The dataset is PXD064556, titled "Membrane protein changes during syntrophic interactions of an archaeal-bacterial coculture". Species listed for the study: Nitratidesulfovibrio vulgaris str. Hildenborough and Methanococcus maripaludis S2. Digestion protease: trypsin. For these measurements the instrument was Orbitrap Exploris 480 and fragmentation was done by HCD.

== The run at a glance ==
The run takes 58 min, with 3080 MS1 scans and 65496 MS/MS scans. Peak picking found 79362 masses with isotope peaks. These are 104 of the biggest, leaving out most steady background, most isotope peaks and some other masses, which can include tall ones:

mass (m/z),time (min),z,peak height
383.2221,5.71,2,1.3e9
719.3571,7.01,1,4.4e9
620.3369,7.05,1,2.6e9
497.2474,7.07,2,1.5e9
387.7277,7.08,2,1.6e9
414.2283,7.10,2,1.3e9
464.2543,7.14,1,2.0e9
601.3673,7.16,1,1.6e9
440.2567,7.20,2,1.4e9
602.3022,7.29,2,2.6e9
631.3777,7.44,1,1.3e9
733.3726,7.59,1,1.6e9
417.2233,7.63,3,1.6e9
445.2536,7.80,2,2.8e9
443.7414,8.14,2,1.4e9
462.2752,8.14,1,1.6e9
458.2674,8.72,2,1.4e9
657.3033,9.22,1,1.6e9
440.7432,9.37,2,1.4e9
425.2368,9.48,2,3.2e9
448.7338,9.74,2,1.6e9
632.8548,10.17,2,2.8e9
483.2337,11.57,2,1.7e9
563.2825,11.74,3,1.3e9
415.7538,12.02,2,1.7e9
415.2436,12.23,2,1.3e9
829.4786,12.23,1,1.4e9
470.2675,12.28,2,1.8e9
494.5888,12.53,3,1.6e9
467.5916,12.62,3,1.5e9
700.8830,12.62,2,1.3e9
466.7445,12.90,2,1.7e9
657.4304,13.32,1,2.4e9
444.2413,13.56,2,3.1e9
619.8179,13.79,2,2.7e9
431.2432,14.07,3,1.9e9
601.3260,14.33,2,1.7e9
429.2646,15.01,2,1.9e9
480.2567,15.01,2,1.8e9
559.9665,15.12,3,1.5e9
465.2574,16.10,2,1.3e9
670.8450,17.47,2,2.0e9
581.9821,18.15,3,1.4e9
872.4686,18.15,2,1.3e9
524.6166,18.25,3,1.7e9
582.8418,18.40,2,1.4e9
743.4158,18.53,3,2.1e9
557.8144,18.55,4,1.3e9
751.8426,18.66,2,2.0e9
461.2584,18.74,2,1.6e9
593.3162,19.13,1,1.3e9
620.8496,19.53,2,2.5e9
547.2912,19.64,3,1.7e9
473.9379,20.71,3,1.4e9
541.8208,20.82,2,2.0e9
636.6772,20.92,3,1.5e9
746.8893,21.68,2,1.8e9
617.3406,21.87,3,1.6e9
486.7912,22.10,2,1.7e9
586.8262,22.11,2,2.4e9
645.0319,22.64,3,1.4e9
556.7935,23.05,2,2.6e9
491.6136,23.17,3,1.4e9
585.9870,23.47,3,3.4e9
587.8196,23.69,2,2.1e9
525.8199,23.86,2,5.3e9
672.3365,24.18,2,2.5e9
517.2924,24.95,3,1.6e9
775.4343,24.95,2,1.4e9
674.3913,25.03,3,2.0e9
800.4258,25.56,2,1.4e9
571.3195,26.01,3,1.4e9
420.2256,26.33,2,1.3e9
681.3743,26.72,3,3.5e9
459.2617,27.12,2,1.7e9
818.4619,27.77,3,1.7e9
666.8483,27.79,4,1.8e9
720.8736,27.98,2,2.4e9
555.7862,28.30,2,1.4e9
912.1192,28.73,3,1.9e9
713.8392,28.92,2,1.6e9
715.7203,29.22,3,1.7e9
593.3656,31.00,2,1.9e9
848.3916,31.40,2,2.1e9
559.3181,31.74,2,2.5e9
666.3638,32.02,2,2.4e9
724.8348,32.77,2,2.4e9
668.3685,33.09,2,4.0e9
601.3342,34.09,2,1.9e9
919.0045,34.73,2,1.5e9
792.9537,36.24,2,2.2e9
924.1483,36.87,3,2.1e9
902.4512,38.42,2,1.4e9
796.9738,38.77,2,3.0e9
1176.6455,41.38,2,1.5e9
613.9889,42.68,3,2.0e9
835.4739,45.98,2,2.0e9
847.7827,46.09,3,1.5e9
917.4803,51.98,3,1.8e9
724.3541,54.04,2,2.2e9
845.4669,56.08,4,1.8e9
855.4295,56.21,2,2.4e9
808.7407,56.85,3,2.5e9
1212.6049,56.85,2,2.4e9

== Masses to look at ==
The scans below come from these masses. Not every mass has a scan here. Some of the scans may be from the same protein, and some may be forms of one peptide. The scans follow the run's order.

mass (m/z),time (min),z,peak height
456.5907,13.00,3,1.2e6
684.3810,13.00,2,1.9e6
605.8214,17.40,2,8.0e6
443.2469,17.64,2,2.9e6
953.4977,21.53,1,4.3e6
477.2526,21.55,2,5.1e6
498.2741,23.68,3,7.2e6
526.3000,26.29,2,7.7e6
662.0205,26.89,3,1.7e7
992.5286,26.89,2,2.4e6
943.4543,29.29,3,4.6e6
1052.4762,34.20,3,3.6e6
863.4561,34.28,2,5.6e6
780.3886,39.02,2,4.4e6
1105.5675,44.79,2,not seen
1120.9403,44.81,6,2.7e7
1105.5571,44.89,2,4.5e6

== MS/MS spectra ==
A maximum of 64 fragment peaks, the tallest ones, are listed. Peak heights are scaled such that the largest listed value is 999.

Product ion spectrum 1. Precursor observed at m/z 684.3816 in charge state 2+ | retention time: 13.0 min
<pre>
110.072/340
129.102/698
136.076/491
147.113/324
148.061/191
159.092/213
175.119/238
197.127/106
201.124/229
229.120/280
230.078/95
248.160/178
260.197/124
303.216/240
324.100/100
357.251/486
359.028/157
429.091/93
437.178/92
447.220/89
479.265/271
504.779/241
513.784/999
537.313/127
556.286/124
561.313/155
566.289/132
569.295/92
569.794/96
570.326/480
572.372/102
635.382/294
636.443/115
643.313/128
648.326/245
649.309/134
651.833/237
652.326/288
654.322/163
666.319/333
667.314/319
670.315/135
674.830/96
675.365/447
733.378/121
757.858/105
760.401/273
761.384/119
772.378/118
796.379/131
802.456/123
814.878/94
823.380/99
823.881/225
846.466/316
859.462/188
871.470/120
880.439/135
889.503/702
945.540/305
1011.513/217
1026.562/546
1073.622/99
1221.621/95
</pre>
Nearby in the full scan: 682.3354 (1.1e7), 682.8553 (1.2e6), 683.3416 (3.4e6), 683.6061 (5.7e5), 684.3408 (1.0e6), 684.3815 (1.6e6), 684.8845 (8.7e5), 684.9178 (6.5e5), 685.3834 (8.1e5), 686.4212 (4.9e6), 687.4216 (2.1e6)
Labelled peaks: 147.113 -> y1, 260.197 -> y2, 357.251 -> y3, 572.372 -> y5, 802.456 -> y7, 889.503 -> y8, 1026.562 -> y9, 513.784 -> y9 2+, 570.326 -> y10 2+, 229.120 -> b2, 479.265 -> b4, 566.289 -> b5, 796.379 -> b7, 1011.513 -> b9, 129.102 -> y1-H2O, 504.779 -> y9-H2O 2+, 561.313 -> y10-H2O 2+, 201.124 -> a2, 675.365 -> prec-H2O 2+, 110.072 -> imm H
Candidate: DIIHSTESKPLK, 99%
Source protein: Uncharacterized protein (MMP1719, Q6LWJ0)

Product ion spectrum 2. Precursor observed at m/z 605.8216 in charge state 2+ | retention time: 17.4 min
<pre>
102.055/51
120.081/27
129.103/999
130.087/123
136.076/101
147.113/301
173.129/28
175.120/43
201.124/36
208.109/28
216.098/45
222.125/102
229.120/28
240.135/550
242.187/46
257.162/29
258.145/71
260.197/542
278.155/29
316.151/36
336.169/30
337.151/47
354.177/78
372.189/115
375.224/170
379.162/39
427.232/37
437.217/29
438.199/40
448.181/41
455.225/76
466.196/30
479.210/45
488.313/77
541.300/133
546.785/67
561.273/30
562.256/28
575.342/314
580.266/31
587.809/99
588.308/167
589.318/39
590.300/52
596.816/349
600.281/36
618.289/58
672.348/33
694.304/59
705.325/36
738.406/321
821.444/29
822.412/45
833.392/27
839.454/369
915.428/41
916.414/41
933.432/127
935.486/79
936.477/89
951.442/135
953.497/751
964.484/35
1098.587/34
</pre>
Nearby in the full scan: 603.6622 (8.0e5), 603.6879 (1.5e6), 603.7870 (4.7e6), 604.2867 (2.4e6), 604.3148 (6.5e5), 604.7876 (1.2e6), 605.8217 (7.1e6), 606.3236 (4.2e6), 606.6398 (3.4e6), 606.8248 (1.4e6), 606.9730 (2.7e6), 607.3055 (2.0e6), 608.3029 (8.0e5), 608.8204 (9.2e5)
Labelled peaks: 147.113 -> y1, 260.197 -> y2, 375.224 -> y3, 488.313 -> y4, 575.342 -> y5, 738.406 -> y6, 839.454 -> y7, 953.497 -> y8, 541.300 -> y9 2+, 258.145 -> b2, 372.189 -> b3, 951.442 -> b8, 129.103 -> y1-H2O, 130.087 -> y1-NH3, 242.187 -> y2-H2O, 821.444 -> y7-H2O, 935.486 -> y8-H2O, 936.477 -> y8-NH3, 240.135 -> b2-H2O, 354.177 -> b3-H2O, 455.225 -> b4-H2O, 618.289 -> b5-H2O, 705.325 -> b6-H2O, 933.432 -> b8-H2O, 102.055 -> a1, 596.816 -> prec-H2O 2+, 173.129 -> int. SI-CO, 201.124 -> int. SI, 216.098 -> int. NT, 229.120 -> int. ID, 316.151 -> int. SID, 379.162 -> int. NTY, 466.196 -> int. NTYS, 136.076 -> imm Y
Candidate: EKNTYSIDLK, 99%
Source protein: Uncharacterized protein (MMP1719, Q6LWJ0)

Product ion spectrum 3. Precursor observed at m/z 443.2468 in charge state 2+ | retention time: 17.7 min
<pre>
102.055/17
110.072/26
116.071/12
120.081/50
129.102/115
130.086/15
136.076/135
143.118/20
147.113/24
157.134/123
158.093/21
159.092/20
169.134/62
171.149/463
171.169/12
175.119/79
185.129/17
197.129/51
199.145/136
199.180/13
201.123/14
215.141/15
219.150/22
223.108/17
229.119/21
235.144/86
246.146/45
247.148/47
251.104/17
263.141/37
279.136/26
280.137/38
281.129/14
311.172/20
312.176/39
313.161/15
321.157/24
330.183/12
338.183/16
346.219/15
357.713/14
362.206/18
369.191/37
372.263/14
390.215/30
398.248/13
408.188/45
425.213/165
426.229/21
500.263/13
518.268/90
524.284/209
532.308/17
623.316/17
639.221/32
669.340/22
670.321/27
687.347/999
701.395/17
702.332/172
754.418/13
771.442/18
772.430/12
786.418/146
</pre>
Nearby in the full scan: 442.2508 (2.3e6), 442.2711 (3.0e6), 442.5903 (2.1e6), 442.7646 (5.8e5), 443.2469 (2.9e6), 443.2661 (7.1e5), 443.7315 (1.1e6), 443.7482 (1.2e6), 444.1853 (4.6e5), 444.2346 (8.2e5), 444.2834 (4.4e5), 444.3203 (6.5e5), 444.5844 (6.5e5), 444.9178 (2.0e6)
Labelled peaks: 175.119 -> y1, 338.183 -> y2, 425.213 -> y3, 524.284 -> y4, 687.347 -> y5, 786.418 -> y6, 199.145 -> b2, 362.206 -> b3, 158.093 -> y1-NH3, 321.157 -> y2-NH3, 408.188 -> y3-NH3, 669.340 -> y5-H2O, 670.321 -> y5-NH3, 171.149 -> a2, 223.108 -> int. SY-CO, 235.144 -> int. VY-CO, 251.104 -> int. SY, 263.141 -> int. VY, 136.076 -> imm Y
Candidate: VVYVSYR, 99%
Source protein: Uncharacterized protein (MMP1719, Q6LWJ0)

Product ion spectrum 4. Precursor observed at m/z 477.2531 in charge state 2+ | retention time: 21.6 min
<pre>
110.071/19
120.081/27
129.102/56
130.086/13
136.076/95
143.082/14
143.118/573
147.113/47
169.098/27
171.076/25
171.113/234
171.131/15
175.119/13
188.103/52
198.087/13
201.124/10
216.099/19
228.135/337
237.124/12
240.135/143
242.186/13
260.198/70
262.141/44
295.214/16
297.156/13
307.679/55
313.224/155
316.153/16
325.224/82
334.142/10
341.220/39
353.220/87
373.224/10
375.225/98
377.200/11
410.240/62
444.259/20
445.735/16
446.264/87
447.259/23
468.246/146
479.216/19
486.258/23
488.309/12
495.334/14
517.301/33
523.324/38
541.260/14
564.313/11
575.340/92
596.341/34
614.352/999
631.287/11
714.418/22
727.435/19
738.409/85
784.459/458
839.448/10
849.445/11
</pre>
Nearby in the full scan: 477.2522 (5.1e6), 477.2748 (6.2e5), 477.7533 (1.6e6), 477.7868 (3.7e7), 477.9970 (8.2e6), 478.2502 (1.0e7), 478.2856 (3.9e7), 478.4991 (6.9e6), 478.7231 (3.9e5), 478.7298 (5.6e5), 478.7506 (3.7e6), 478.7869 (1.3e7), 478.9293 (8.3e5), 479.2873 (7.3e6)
Relative to scan 2, the neutral mass is about 257.14 Da lighter. The peaks in common include that scan's y1, y2, y3, y4, y5, y6 and y7.
Labelled peaks: 147.113 -> y1, 260.198 -> y2, 375.225 -> y3, 488.309 -> y4, 575.340 -> y5, 738.409 -> y6, 839.448 -> y7, 216.099 -> b2, 129.102 -> y1-H2O, 130.086 -> y1-NH3, 242.186 -> y2-H2O, 198.087 -> b2-H2O, 188.103 -> a2, 468.246 -> prec-H2O 2+, 136.076 -> imm Y
Candidate: NTYSIDLK, 99%
Source protein: Uncharacterized protein (MMP1719, Q6LWJ0)
Likely interfering peptide: AVGIPAAIDK [z=2] - 171.113 -> b2, 228.135 -> b3, 262.141 -> y2, 341.220 -> b4, 446.264 -> y4, 517.301 -> y5, 614.352 -> y6, 727.435 -> y7, 784.459 -> y8

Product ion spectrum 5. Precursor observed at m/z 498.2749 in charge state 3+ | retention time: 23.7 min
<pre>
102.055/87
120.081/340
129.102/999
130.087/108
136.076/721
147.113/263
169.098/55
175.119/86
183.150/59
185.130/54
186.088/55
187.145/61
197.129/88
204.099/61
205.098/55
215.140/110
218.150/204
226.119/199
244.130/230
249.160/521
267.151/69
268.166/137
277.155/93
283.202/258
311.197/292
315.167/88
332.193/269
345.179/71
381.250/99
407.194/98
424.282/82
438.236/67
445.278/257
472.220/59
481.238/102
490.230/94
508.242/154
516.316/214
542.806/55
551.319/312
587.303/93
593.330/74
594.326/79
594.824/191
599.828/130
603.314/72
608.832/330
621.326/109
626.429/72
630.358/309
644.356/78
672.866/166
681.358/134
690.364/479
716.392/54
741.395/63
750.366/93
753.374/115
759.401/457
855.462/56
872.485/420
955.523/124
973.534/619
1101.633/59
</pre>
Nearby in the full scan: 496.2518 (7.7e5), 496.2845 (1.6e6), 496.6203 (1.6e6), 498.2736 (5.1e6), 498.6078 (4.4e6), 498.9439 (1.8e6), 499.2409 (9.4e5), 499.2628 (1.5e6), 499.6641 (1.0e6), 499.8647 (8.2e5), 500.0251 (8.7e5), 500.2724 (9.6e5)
Labelled peaks: 147.113 -> y1, 218.150 -> y2, 332.193 -> y3, 445.278 -> y4, 516.316 -> y5, 630.358 -> y6, 759.401 -> y7, 872.485 -> y8, 973.534 -> y9, 1101.633 -> y10, 551.319 -> y10 2+, 608.832 -> y11 2+, 690.364 -> y12 2+, 277.155 -> b2, 621.326 -> b5, 129.102 -> y1-H2O, 130.087 -> y1-NH3, 315.167 -> y3-NH3, 741.395 -> y7-H2O, 855.462 -> y8-NH3, 955.523 -> y9-H2O, 542.806 -> y10-NH3 2+, 599.828 -> y11-H2O 2+, 681.358 -> y12-H2O 2+, 603.314 -> b5-H2O, 249.160 -> a2, 593.330 -> a5, 185.130 -> int. AL, 186.088 -> int. NA, 187.145 -> int. TI-CO, 197.129 -> int. TI-H2O, 215.140 -> int. TI, 244.130 -> int. DK, 345.179 -> int. DKT, 407.194 -> int. YDK, 508.242 -> int. YDKT, 102.055 -> imm E, 136.076 -> imm Y
Candidate: IYDKTIENALNAK, 99%
Source protein: Uncharacterized protein (MMP1719, Q6LWJ0)

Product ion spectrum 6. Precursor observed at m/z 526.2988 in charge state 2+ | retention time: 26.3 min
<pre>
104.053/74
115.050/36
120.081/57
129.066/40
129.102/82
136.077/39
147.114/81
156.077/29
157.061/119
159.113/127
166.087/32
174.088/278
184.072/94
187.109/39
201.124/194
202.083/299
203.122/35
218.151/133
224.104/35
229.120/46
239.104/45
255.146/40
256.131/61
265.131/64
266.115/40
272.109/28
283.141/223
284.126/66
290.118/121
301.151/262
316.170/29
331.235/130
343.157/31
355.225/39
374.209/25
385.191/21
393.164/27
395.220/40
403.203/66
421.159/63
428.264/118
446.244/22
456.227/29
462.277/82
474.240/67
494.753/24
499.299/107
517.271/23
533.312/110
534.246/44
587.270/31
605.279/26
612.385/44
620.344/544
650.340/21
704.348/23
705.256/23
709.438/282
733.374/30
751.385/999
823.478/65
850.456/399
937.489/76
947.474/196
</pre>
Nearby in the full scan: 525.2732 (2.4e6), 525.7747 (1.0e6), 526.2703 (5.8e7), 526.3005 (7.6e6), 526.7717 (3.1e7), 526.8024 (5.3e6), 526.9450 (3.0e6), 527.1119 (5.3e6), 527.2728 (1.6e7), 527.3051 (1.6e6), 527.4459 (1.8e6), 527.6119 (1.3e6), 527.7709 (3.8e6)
Labelled peaks: 428.264 -> y4, 499.299 -> y5, 612.385 -> y6, 709.438 -> y7, 355.225 -> y7 2+, 823.478 -> y8, 229.120 -> b2, 343.157 -> b3, 201.124 -> a2
Candidate: DINPLAPVGR, 75%
Source protein: Uncharacterized protein (MMP1719, Q6LWJ0), if the peptide is right
Likely interfering peptide: NSVMSAMLAK [z=2] - 147.114 -> y1, 202.083 -> b2, 218.151 -> y2, 301.151 -> b3, 331.235 -> y3, 462.277 -> y4, 533.312 -> y5, 620.344 -> y6, 751.385 -> y7, 850.456 -> y8, 937.489 -> y9

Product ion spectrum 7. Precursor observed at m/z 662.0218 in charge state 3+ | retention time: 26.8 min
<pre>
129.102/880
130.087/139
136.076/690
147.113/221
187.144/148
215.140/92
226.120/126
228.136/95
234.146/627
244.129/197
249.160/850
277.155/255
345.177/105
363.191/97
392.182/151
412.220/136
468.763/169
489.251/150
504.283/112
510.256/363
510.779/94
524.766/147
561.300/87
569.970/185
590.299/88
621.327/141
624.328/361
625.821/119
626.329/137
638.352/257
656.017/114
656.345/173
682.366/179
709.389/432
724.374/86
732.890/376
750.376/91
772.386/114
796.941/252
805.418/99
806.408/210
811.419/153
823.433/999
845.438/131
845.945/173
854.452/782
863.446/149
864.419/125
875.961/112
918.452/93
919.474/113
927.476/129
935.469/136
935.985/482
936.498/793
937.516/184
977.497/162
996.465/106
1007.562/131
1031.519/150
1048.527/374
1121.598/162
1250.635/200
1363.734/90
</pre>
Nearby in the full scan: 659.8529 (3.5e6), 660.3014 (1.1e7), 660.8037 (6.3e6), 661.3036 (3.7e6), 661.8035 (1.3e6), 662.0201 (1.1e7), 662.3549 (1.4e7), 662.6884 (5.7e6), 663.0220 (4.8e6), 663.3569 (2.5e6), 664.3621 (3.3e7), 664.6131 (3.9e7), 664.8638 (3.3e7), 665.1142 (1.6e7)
Compared with scan 5, the neutral mass is about 491.24 Da heavier. Recurring here: scan 5's b2, b5 and y1. Moved by the same mass: that scan's y2 to 709.389 (y6 here), y3 to 823.433 (y7 here), y5 to 1007.562 (y9 here), y6 to 1121.598 (y10 here), y7 to 1250.635 (y11 here).
Labelled peaks: 147.113 -> y1, 234.146 -> y2, 363.191 -> y3, 510.256 -> y4, 638.352 -> y5, 709.389 -> y6, 823.433 -> y7, 412.220 -> y7 2+, 468.763 -> y8 2+, 1007.562 -> y9, 504.283 -> y9 2+, 1121.598 -> y10, 561.300 -> y10 2+, 1250.635 -> y11, 625.821 -> y11 2+, 1363.734 -> y12, 682.366 -> y12 2+, 732.890 -> y13 2+, 796.941 -> y14 2+, 854.452 -> y15 2+, 569.970 -> y15 3+, 935.985 -> y16 2+, 624.328 -> y16 3+, 277.155 -> b2, 392.182 -> b3, 621.327 -> b5, 863.446 -> b7, 977.497 -> b8, 489.251 -> b8 2+, 1048.527 -> b9, 524.766 -> b9 2+, 875.961 -> b15 2+, 919.474 -> b16 2+, 129.102 -> y1-H2O, 130.087 -> y1-NH3, 345.177 -> y3-H2O, 805.418 -> y7-H2O, 806.408 -> y7-NH3, 724.374 -> y13-NH3 2+, 845.945 -> y15-NH3 2+, 927.476 -> y16-NH3 2+, 845.438 -> b7-H2O, 1031.519 -> b9-NH3, 249.160 -> a2, 656.017 -> prec-H2O 3+, 656.345 -> prec-NH3 3+, 187.144 -> int. TI-CO, 215.140 -> int. TI, 228.136 -> int. LN, 244.129 -> int. DK, 136.076 -> imm Y
Candidate: IYDKTIENALNAKFESK, 99%
Source protein: Uncharacterized protein (MMP1719, Q6LWJ0)

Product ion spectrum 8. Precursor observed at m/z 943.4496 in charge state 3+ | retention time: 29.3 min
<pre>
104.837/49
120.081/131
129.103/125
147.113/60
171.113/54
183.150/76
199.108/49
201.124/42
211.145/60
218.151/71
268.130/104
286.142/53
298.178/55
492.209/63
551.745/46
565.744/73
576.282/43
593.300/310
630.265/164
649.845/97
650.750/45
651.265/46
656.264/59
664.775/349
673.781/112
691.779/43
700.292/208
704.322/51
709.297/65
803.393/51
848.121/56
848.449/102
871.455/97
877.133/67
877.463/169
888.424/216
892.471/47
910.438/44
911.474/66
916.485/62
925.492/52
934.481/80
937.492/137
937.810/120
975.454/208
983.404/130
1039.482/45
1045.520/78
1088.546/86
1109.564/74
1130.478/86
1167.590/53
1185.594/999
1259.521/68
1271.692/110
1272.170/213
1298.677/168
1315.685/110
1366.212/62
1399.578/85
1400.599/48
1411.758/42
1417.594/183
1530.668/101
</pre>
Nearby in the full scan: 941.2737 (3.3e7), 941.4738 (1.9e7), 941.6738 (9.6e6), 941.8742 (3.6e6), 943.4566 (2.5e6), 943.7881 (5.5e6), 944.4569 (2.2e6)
Labelled peaks: 147.113 -> y1, 576.282 -> y4, 888.424 -> y7, 975.454 -> y8, 1088.546 -> y9, 1185.594 -> y10, 593.300 -> y10 2+, 1298.677 -> y11, 649.845 -> y11 2+, 1411.758 -> y12, 201.124 -> b2, 983.404 -> b9, 492.209 -> b9 2+, 1130.478 -> b10, 565.744 -> b10 2+, 1259.521 -> b11, 630.265 -> b11 2+, 673.781 -> b12 2+, 1417.594 -> b13, 709.297 -> b13 2+, 1530.668 -> b14, 129.103 -> y1-H2O, 1167.590 -> y10-H2O, 664.775 -> b12-H2O 2+, 1399.578 -> b13-H2O, 700.292 -> b13-H2O 2+, 183.150 -> int. LP-CO, 211.145 -> int. LP, 298.178 -> int. PLS, 120.081 -> imm F
Candidate: VTASHEENDFESAILPLSPNTHYEK, 99%
Source protein: Uncharacterized protein (MMP1719, Q6LWJ0)

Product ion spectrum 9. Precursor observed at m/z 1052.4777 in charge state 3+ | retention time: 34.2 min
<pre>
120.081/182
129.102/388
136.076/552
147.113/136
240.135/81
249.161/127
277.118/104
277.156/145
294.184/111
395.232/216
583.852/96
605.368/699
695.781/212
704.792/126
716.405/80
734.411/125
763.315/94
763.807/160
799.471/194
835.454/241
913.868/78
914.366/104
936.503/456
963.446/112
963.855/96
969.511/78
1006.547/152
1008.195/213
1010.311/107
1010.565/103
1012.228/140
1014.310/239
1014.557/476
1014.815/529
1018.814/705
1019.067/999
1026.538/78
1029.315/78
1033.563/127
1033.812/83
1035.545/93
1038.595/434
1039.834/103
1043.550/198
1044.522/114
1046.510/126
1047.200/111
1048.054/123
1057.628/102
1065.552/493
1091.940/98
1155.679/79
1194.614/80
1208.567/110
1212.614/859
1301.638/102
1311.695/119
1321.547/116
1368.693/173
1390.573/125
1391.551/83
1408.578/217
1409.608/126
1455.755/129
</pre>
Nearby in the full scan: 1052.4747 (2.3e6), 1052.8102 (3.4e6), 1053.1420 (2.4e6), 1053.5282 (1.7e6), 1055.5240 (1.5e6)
Labelled peaks: 147.113 -> y1, 294.184 -> y2, 395.232 -> y3, 605.368 -> y5, 734.411 -> y6, 835.454 -> y7, 936.503 -> y8, 1065.552 -> y9, 1212.614 -> y10, 1311.695 -> y11, 1368.693 -> y12, 1455.755 -> y13, 1390.573 -> y24 2+, 277.156 -> b2, 1321.547 -> b11, 1408.578 -> b12, 704.792 -> b12 2+, 129.102 -> y1-H2O, 716.405 -> y6-H2O, 1194.614 -> y10-H2O, 1391.551 -> b12-NH3, 695.781 -> b12-H2O 2+, 913.868 -> b16-H2O 2+, 914.366 -> b16-NH3 2+, 249.161 -> a2, 277.118 -> int. FE, 120.081 -> imm F, 136.076 -> imm Y
Candidate: LYVGDHYDEDNSYESGVFETTEPITFK, 99%
Source protein: Uncharacterized protein (MMP1719, Q6LWJ0)

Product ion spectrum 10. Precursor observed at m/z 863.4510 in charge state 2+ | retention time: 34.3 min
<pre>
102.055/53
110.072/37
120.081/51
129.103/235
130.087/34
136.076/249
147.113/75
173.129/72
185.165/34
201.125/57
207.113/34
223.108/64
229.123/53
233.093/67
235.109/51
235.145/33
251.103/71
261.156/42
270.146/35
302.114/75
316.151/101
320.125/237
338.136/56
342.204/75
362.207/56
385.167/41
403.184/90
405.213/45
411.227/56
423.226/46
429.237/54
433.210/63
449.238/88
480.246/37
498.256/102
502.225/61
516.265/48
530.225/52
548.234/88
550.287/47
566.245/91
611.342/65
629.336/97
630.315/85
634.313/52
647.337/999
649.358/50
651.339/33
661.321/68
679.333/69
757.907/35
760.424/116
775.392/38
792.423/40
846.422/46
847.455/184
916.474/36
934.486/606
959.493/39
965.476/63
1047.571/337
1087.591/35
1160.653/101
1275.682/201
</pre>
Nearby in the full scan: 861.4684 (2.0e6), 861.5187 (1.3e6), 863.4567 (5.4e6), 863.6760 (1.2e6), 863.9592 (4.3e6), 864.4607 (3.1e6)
Labelled peaks: 147.113 -> y1, 261.156 -> y2, 362.207 -> y3, 449.238 -> y4, 550.287 -> y5, 647.337 -> y6, 760.424 -> y7, 847.455 -> y8, 934.486 -> y9, 1047.571 -> y10, 1160.653 -> y11, 1275.682 -> y12, 251.103 -> b2, 338.136 -> b3, 566.245 -> b5, 679.333 -> b6, 792.423 -> b7, 129.103 -> y1-H2O, 130.087 -> y1-NH3, 630.315 -> y6-NH3, 916.474 -> y9-H2O, 233.093 -> b2-H2O, 320.125 -> b3-H2O, 433.210 -> b4-H2O, 548.234 -> b5-H2O, 661.321 -> b6-H2O, 223.108 -> a2, 651.339 -> a6, 173.129 -> int. SI-CO, 201.125 -> int. SI, 316.151 -> int. SID, 342.204 -> int. IDL, 403.184 -> int. SSID, 429.237 -> int. SIDL, 136.076 -> imm Y
Candidate: YSSIDLLSSIPTSTNK, 99%
Source protein: Uncharacterized protein (MMP1719, Q6LWJ0)

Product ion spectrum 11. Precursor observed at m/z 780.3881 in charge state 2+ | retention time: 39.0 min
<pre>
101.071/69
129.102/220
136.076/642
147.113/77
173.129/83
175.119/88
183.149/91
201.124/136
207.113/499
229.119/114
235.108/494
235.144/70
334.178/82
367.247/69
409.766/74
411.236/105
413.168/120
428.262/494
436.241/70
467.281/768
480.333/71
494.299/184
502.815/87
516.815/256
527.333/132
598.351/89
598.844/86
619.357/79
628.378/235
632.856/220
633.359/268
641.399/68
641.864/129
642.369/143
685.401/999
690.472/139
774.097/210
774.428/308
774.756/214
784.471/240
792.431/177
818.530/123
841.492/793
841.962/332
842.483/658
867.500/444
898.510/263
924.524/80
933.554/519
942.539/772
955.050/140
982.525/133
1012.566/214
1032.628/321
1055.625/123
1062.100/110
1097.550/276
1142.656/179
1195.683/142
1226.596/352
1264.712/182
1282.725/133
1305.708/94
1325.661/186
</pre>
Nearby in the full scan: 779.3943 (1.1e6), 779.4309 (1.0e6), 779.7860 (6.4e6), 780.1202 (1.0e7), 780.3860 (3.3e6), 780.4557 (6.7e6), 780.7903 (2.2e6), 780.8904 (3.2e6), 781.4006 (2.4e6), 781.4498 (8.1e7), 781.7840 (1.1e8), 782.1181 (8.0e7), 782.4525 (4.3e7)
Labelled peaks: 147.113 -> y1, 494.299 -> y4, 867.500 -> y7, 982.525 -> y8, 1097.550 -> y9, 1226.596 -> y10, 1325.661 -> y11, 235.108 -> b2, 334.178 -> b3, 129.102 -> y1-H2O, 207.113 -> a2, 136.076 -> imm Y
Candidate: AYVEDDPYLSFLK, 99%
Source protein: Uncharacterized protein (MMP1719, Q6LWJ0)

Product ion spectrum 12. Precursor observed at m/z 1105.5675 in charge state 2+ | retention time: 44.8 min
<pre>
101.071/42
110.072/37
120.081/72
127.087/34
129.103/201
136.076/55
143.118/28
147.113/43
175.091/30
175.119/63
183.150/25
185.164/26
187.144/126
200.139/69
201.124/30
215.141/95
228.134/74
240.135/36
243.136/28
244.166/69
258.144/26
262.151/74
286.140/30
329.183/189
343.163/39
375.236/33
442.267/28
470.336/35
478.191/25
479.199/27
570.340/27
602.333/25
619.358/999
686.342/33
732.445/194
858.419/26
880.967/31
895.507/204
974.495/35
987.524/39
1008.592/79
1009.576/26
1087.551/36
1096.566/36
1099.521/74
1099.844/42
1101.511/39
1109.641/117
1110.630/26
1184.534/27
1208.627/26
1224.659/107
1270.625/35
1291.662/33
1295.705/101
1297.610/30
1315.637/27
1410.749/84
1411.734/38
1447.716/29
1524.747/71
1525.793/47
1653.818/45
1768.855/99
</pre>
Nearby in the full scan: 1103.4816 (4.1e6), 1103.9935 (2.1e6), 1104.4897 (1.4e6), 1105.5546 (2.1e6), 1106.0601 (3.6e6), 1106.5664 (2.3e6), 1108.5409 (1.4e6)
Labelled peaks: 175.119 -> y1, 262.151 -> y2, 375.236 -> y3, 619.358 -> y5, 732.445 -> y6, 895.507 -> y7, 1008.592 -> y8, 1109.641 -> y9, 1224.659 -> y10, 1295.705 -> y11, 1653.818 -> y14, 1768.855 -> y15, 215.141 -> b2, 329.183 -> b3, 442.267 -> b4, 686.342 -> b6, 602.333 -> y5-NH3, 187.144 -> a2, 200.139 -> int. IN-CO, 201.124 -> int. IS, 228.134 -> int. IN, 343.163 -> int. NID, 120.081 -> imm F, 136.076 -> imm Y
Candidate: TINIDENDADTLYIPFISR, 90%
Source protein: Uncharacterized protein (MMP1719, Q6LWJ0)

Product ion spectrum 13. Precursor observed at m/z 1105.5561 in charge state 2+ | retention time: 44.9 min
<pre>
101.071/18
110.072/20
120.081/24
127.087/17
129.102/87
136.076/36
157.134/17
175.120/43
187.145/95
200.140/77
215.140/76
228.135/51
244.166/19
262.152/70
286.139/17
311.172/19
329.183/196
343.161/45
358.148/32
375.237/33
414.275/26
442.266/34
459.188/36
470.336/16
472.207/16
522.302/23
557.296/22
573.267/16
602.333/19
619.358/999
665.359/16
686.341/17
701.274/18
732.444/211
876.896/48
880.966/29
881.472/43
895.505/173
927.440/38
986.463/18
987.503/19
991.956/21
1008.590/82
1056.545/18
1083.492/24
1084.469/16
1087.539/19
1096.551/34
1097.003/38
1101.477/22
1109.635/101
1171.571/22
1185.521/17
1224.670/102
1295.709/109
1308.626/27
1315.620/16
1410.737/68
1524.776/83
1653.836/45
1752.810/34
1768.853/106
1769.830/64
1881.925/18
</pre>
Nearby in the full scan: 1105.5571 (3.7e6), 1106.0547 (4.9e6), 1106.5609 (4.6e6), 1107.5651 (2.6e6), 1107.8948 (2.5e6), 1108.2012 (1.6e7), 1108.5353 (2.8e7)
The same precursor as scan 12 and at about the same time. Shared peaks include that scan's y6, y7, y8, y9, y10, y11, y14 and y15.
Labelled peaks: 175.120 -> y1, 262.152 -> y2, 375.237 -> y3, 522.302 -> y4, 619.358 -> y5, 732.444 -> y6, 895.505 -> y7, 1008.590 -> y8, 1109.635 -> y9, 1224.670 -> y10, 1295.709 -> y11, 1410.737 -> y12, 1524.776 -> y13, 1653.836 -> y14, 1768.853 -> y15, 1881.925 -> y16, 215.140 -> b2, 329.183 -> b3, 442.266 -> b4, 557.296 -> b5, 686.341 -> b6, 1101.477 -> b10, 1315.620 -> b12, 602.333 -> y5-NH3, 311.172 -> b3-H2O, 187.145 -> a2, 414.275 -> a4, 1096.551 -> prec-H2O 2+, 200.140 -> int. IN-CO, 228.135 -> int. IN, 343.161 -> int. NID, 472.207 -> int. NIDE, 120.081 -> imm F, 136.076 -> imm Y
Candidate: TINIDENDADTLYIPFISR, 99%
Source protein: Uncharacterized protein (MMP1719, Q6LWJ0)

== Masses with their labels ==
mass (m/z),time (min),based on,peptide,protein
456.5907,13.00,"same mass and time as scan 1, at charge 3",DIIHSTESKPLK,Uncharacterized protein (Q6LWJ0)
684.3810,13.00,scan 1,DIIHSTESKPLK,Uncharacterized protein (Q6LWJ0)
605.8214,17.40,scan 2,EKNTYSIDLK,Uncharacterized protein (Q6LWJ0)
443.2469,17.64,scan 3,VVYVSYR,Uncharacterized protein (Q6LWJ0)
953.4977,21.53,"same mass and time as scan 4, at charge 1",NTYSIDLK,Uncharacterized protein (Q6LWJ0)
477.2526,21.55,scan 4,NTYSIDLK,Uncharacterized protein (Q6LWJ0)
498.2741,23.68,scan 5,IYDKTIENALNAK,Uncharacterized protein (Q6LWJ0)
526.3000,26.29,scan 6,DINPLAPVGR (uncertain),"Uncharacterized protein (Q6LWJ0), if the peptide is right"
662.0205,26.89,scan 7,IYDKTIENALNAKFESK,Uncharacterized protein (Q6LWJ0)
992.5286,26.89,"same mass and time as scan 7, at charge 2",IYDKTIENALNAKFESK,Uncharacterized protein (Q6LWJ0)
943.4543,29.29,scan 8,VTASHEENDFESAILPLSPNTHYEK,Uncharacterized protein (Q6LWJ0)
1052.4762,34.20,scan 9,LYVGDHYDEDNSYESGVFETTEPITFK,Uncharacterized protein (Q6LWJ0)
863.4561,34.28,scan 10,YSSIDLLSSIPTSTNK,Uncharacterized protein (Q6LWJ0)
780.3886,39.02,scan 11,AYVEDDPYLSFLK,Uncharacterized protein (Q6LWJ0)
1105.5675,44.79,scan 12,TINIDENDADTLYIPFISR,Uncharacterized protein (Q6LWJ0)
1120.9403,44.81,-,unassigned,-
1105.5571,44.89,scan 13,TINIDENDADTLYIPFISR,Uncharacterized protein (Q6LWJ0)

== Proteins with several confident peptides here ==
- Scans 1, 2, 3, 4, 5, 7, 8, 9, 10, 11, 12 and 13: 11 peptides of Uncharacterized protein (MMP1719, Q6LWJ0). These scans cover residues 68-92, 210-216, 308-324, 330-342, 370-388, 470-496, 501-510, 689-704 and 763-774 of its 884 residues. Scan 6 may belong here too.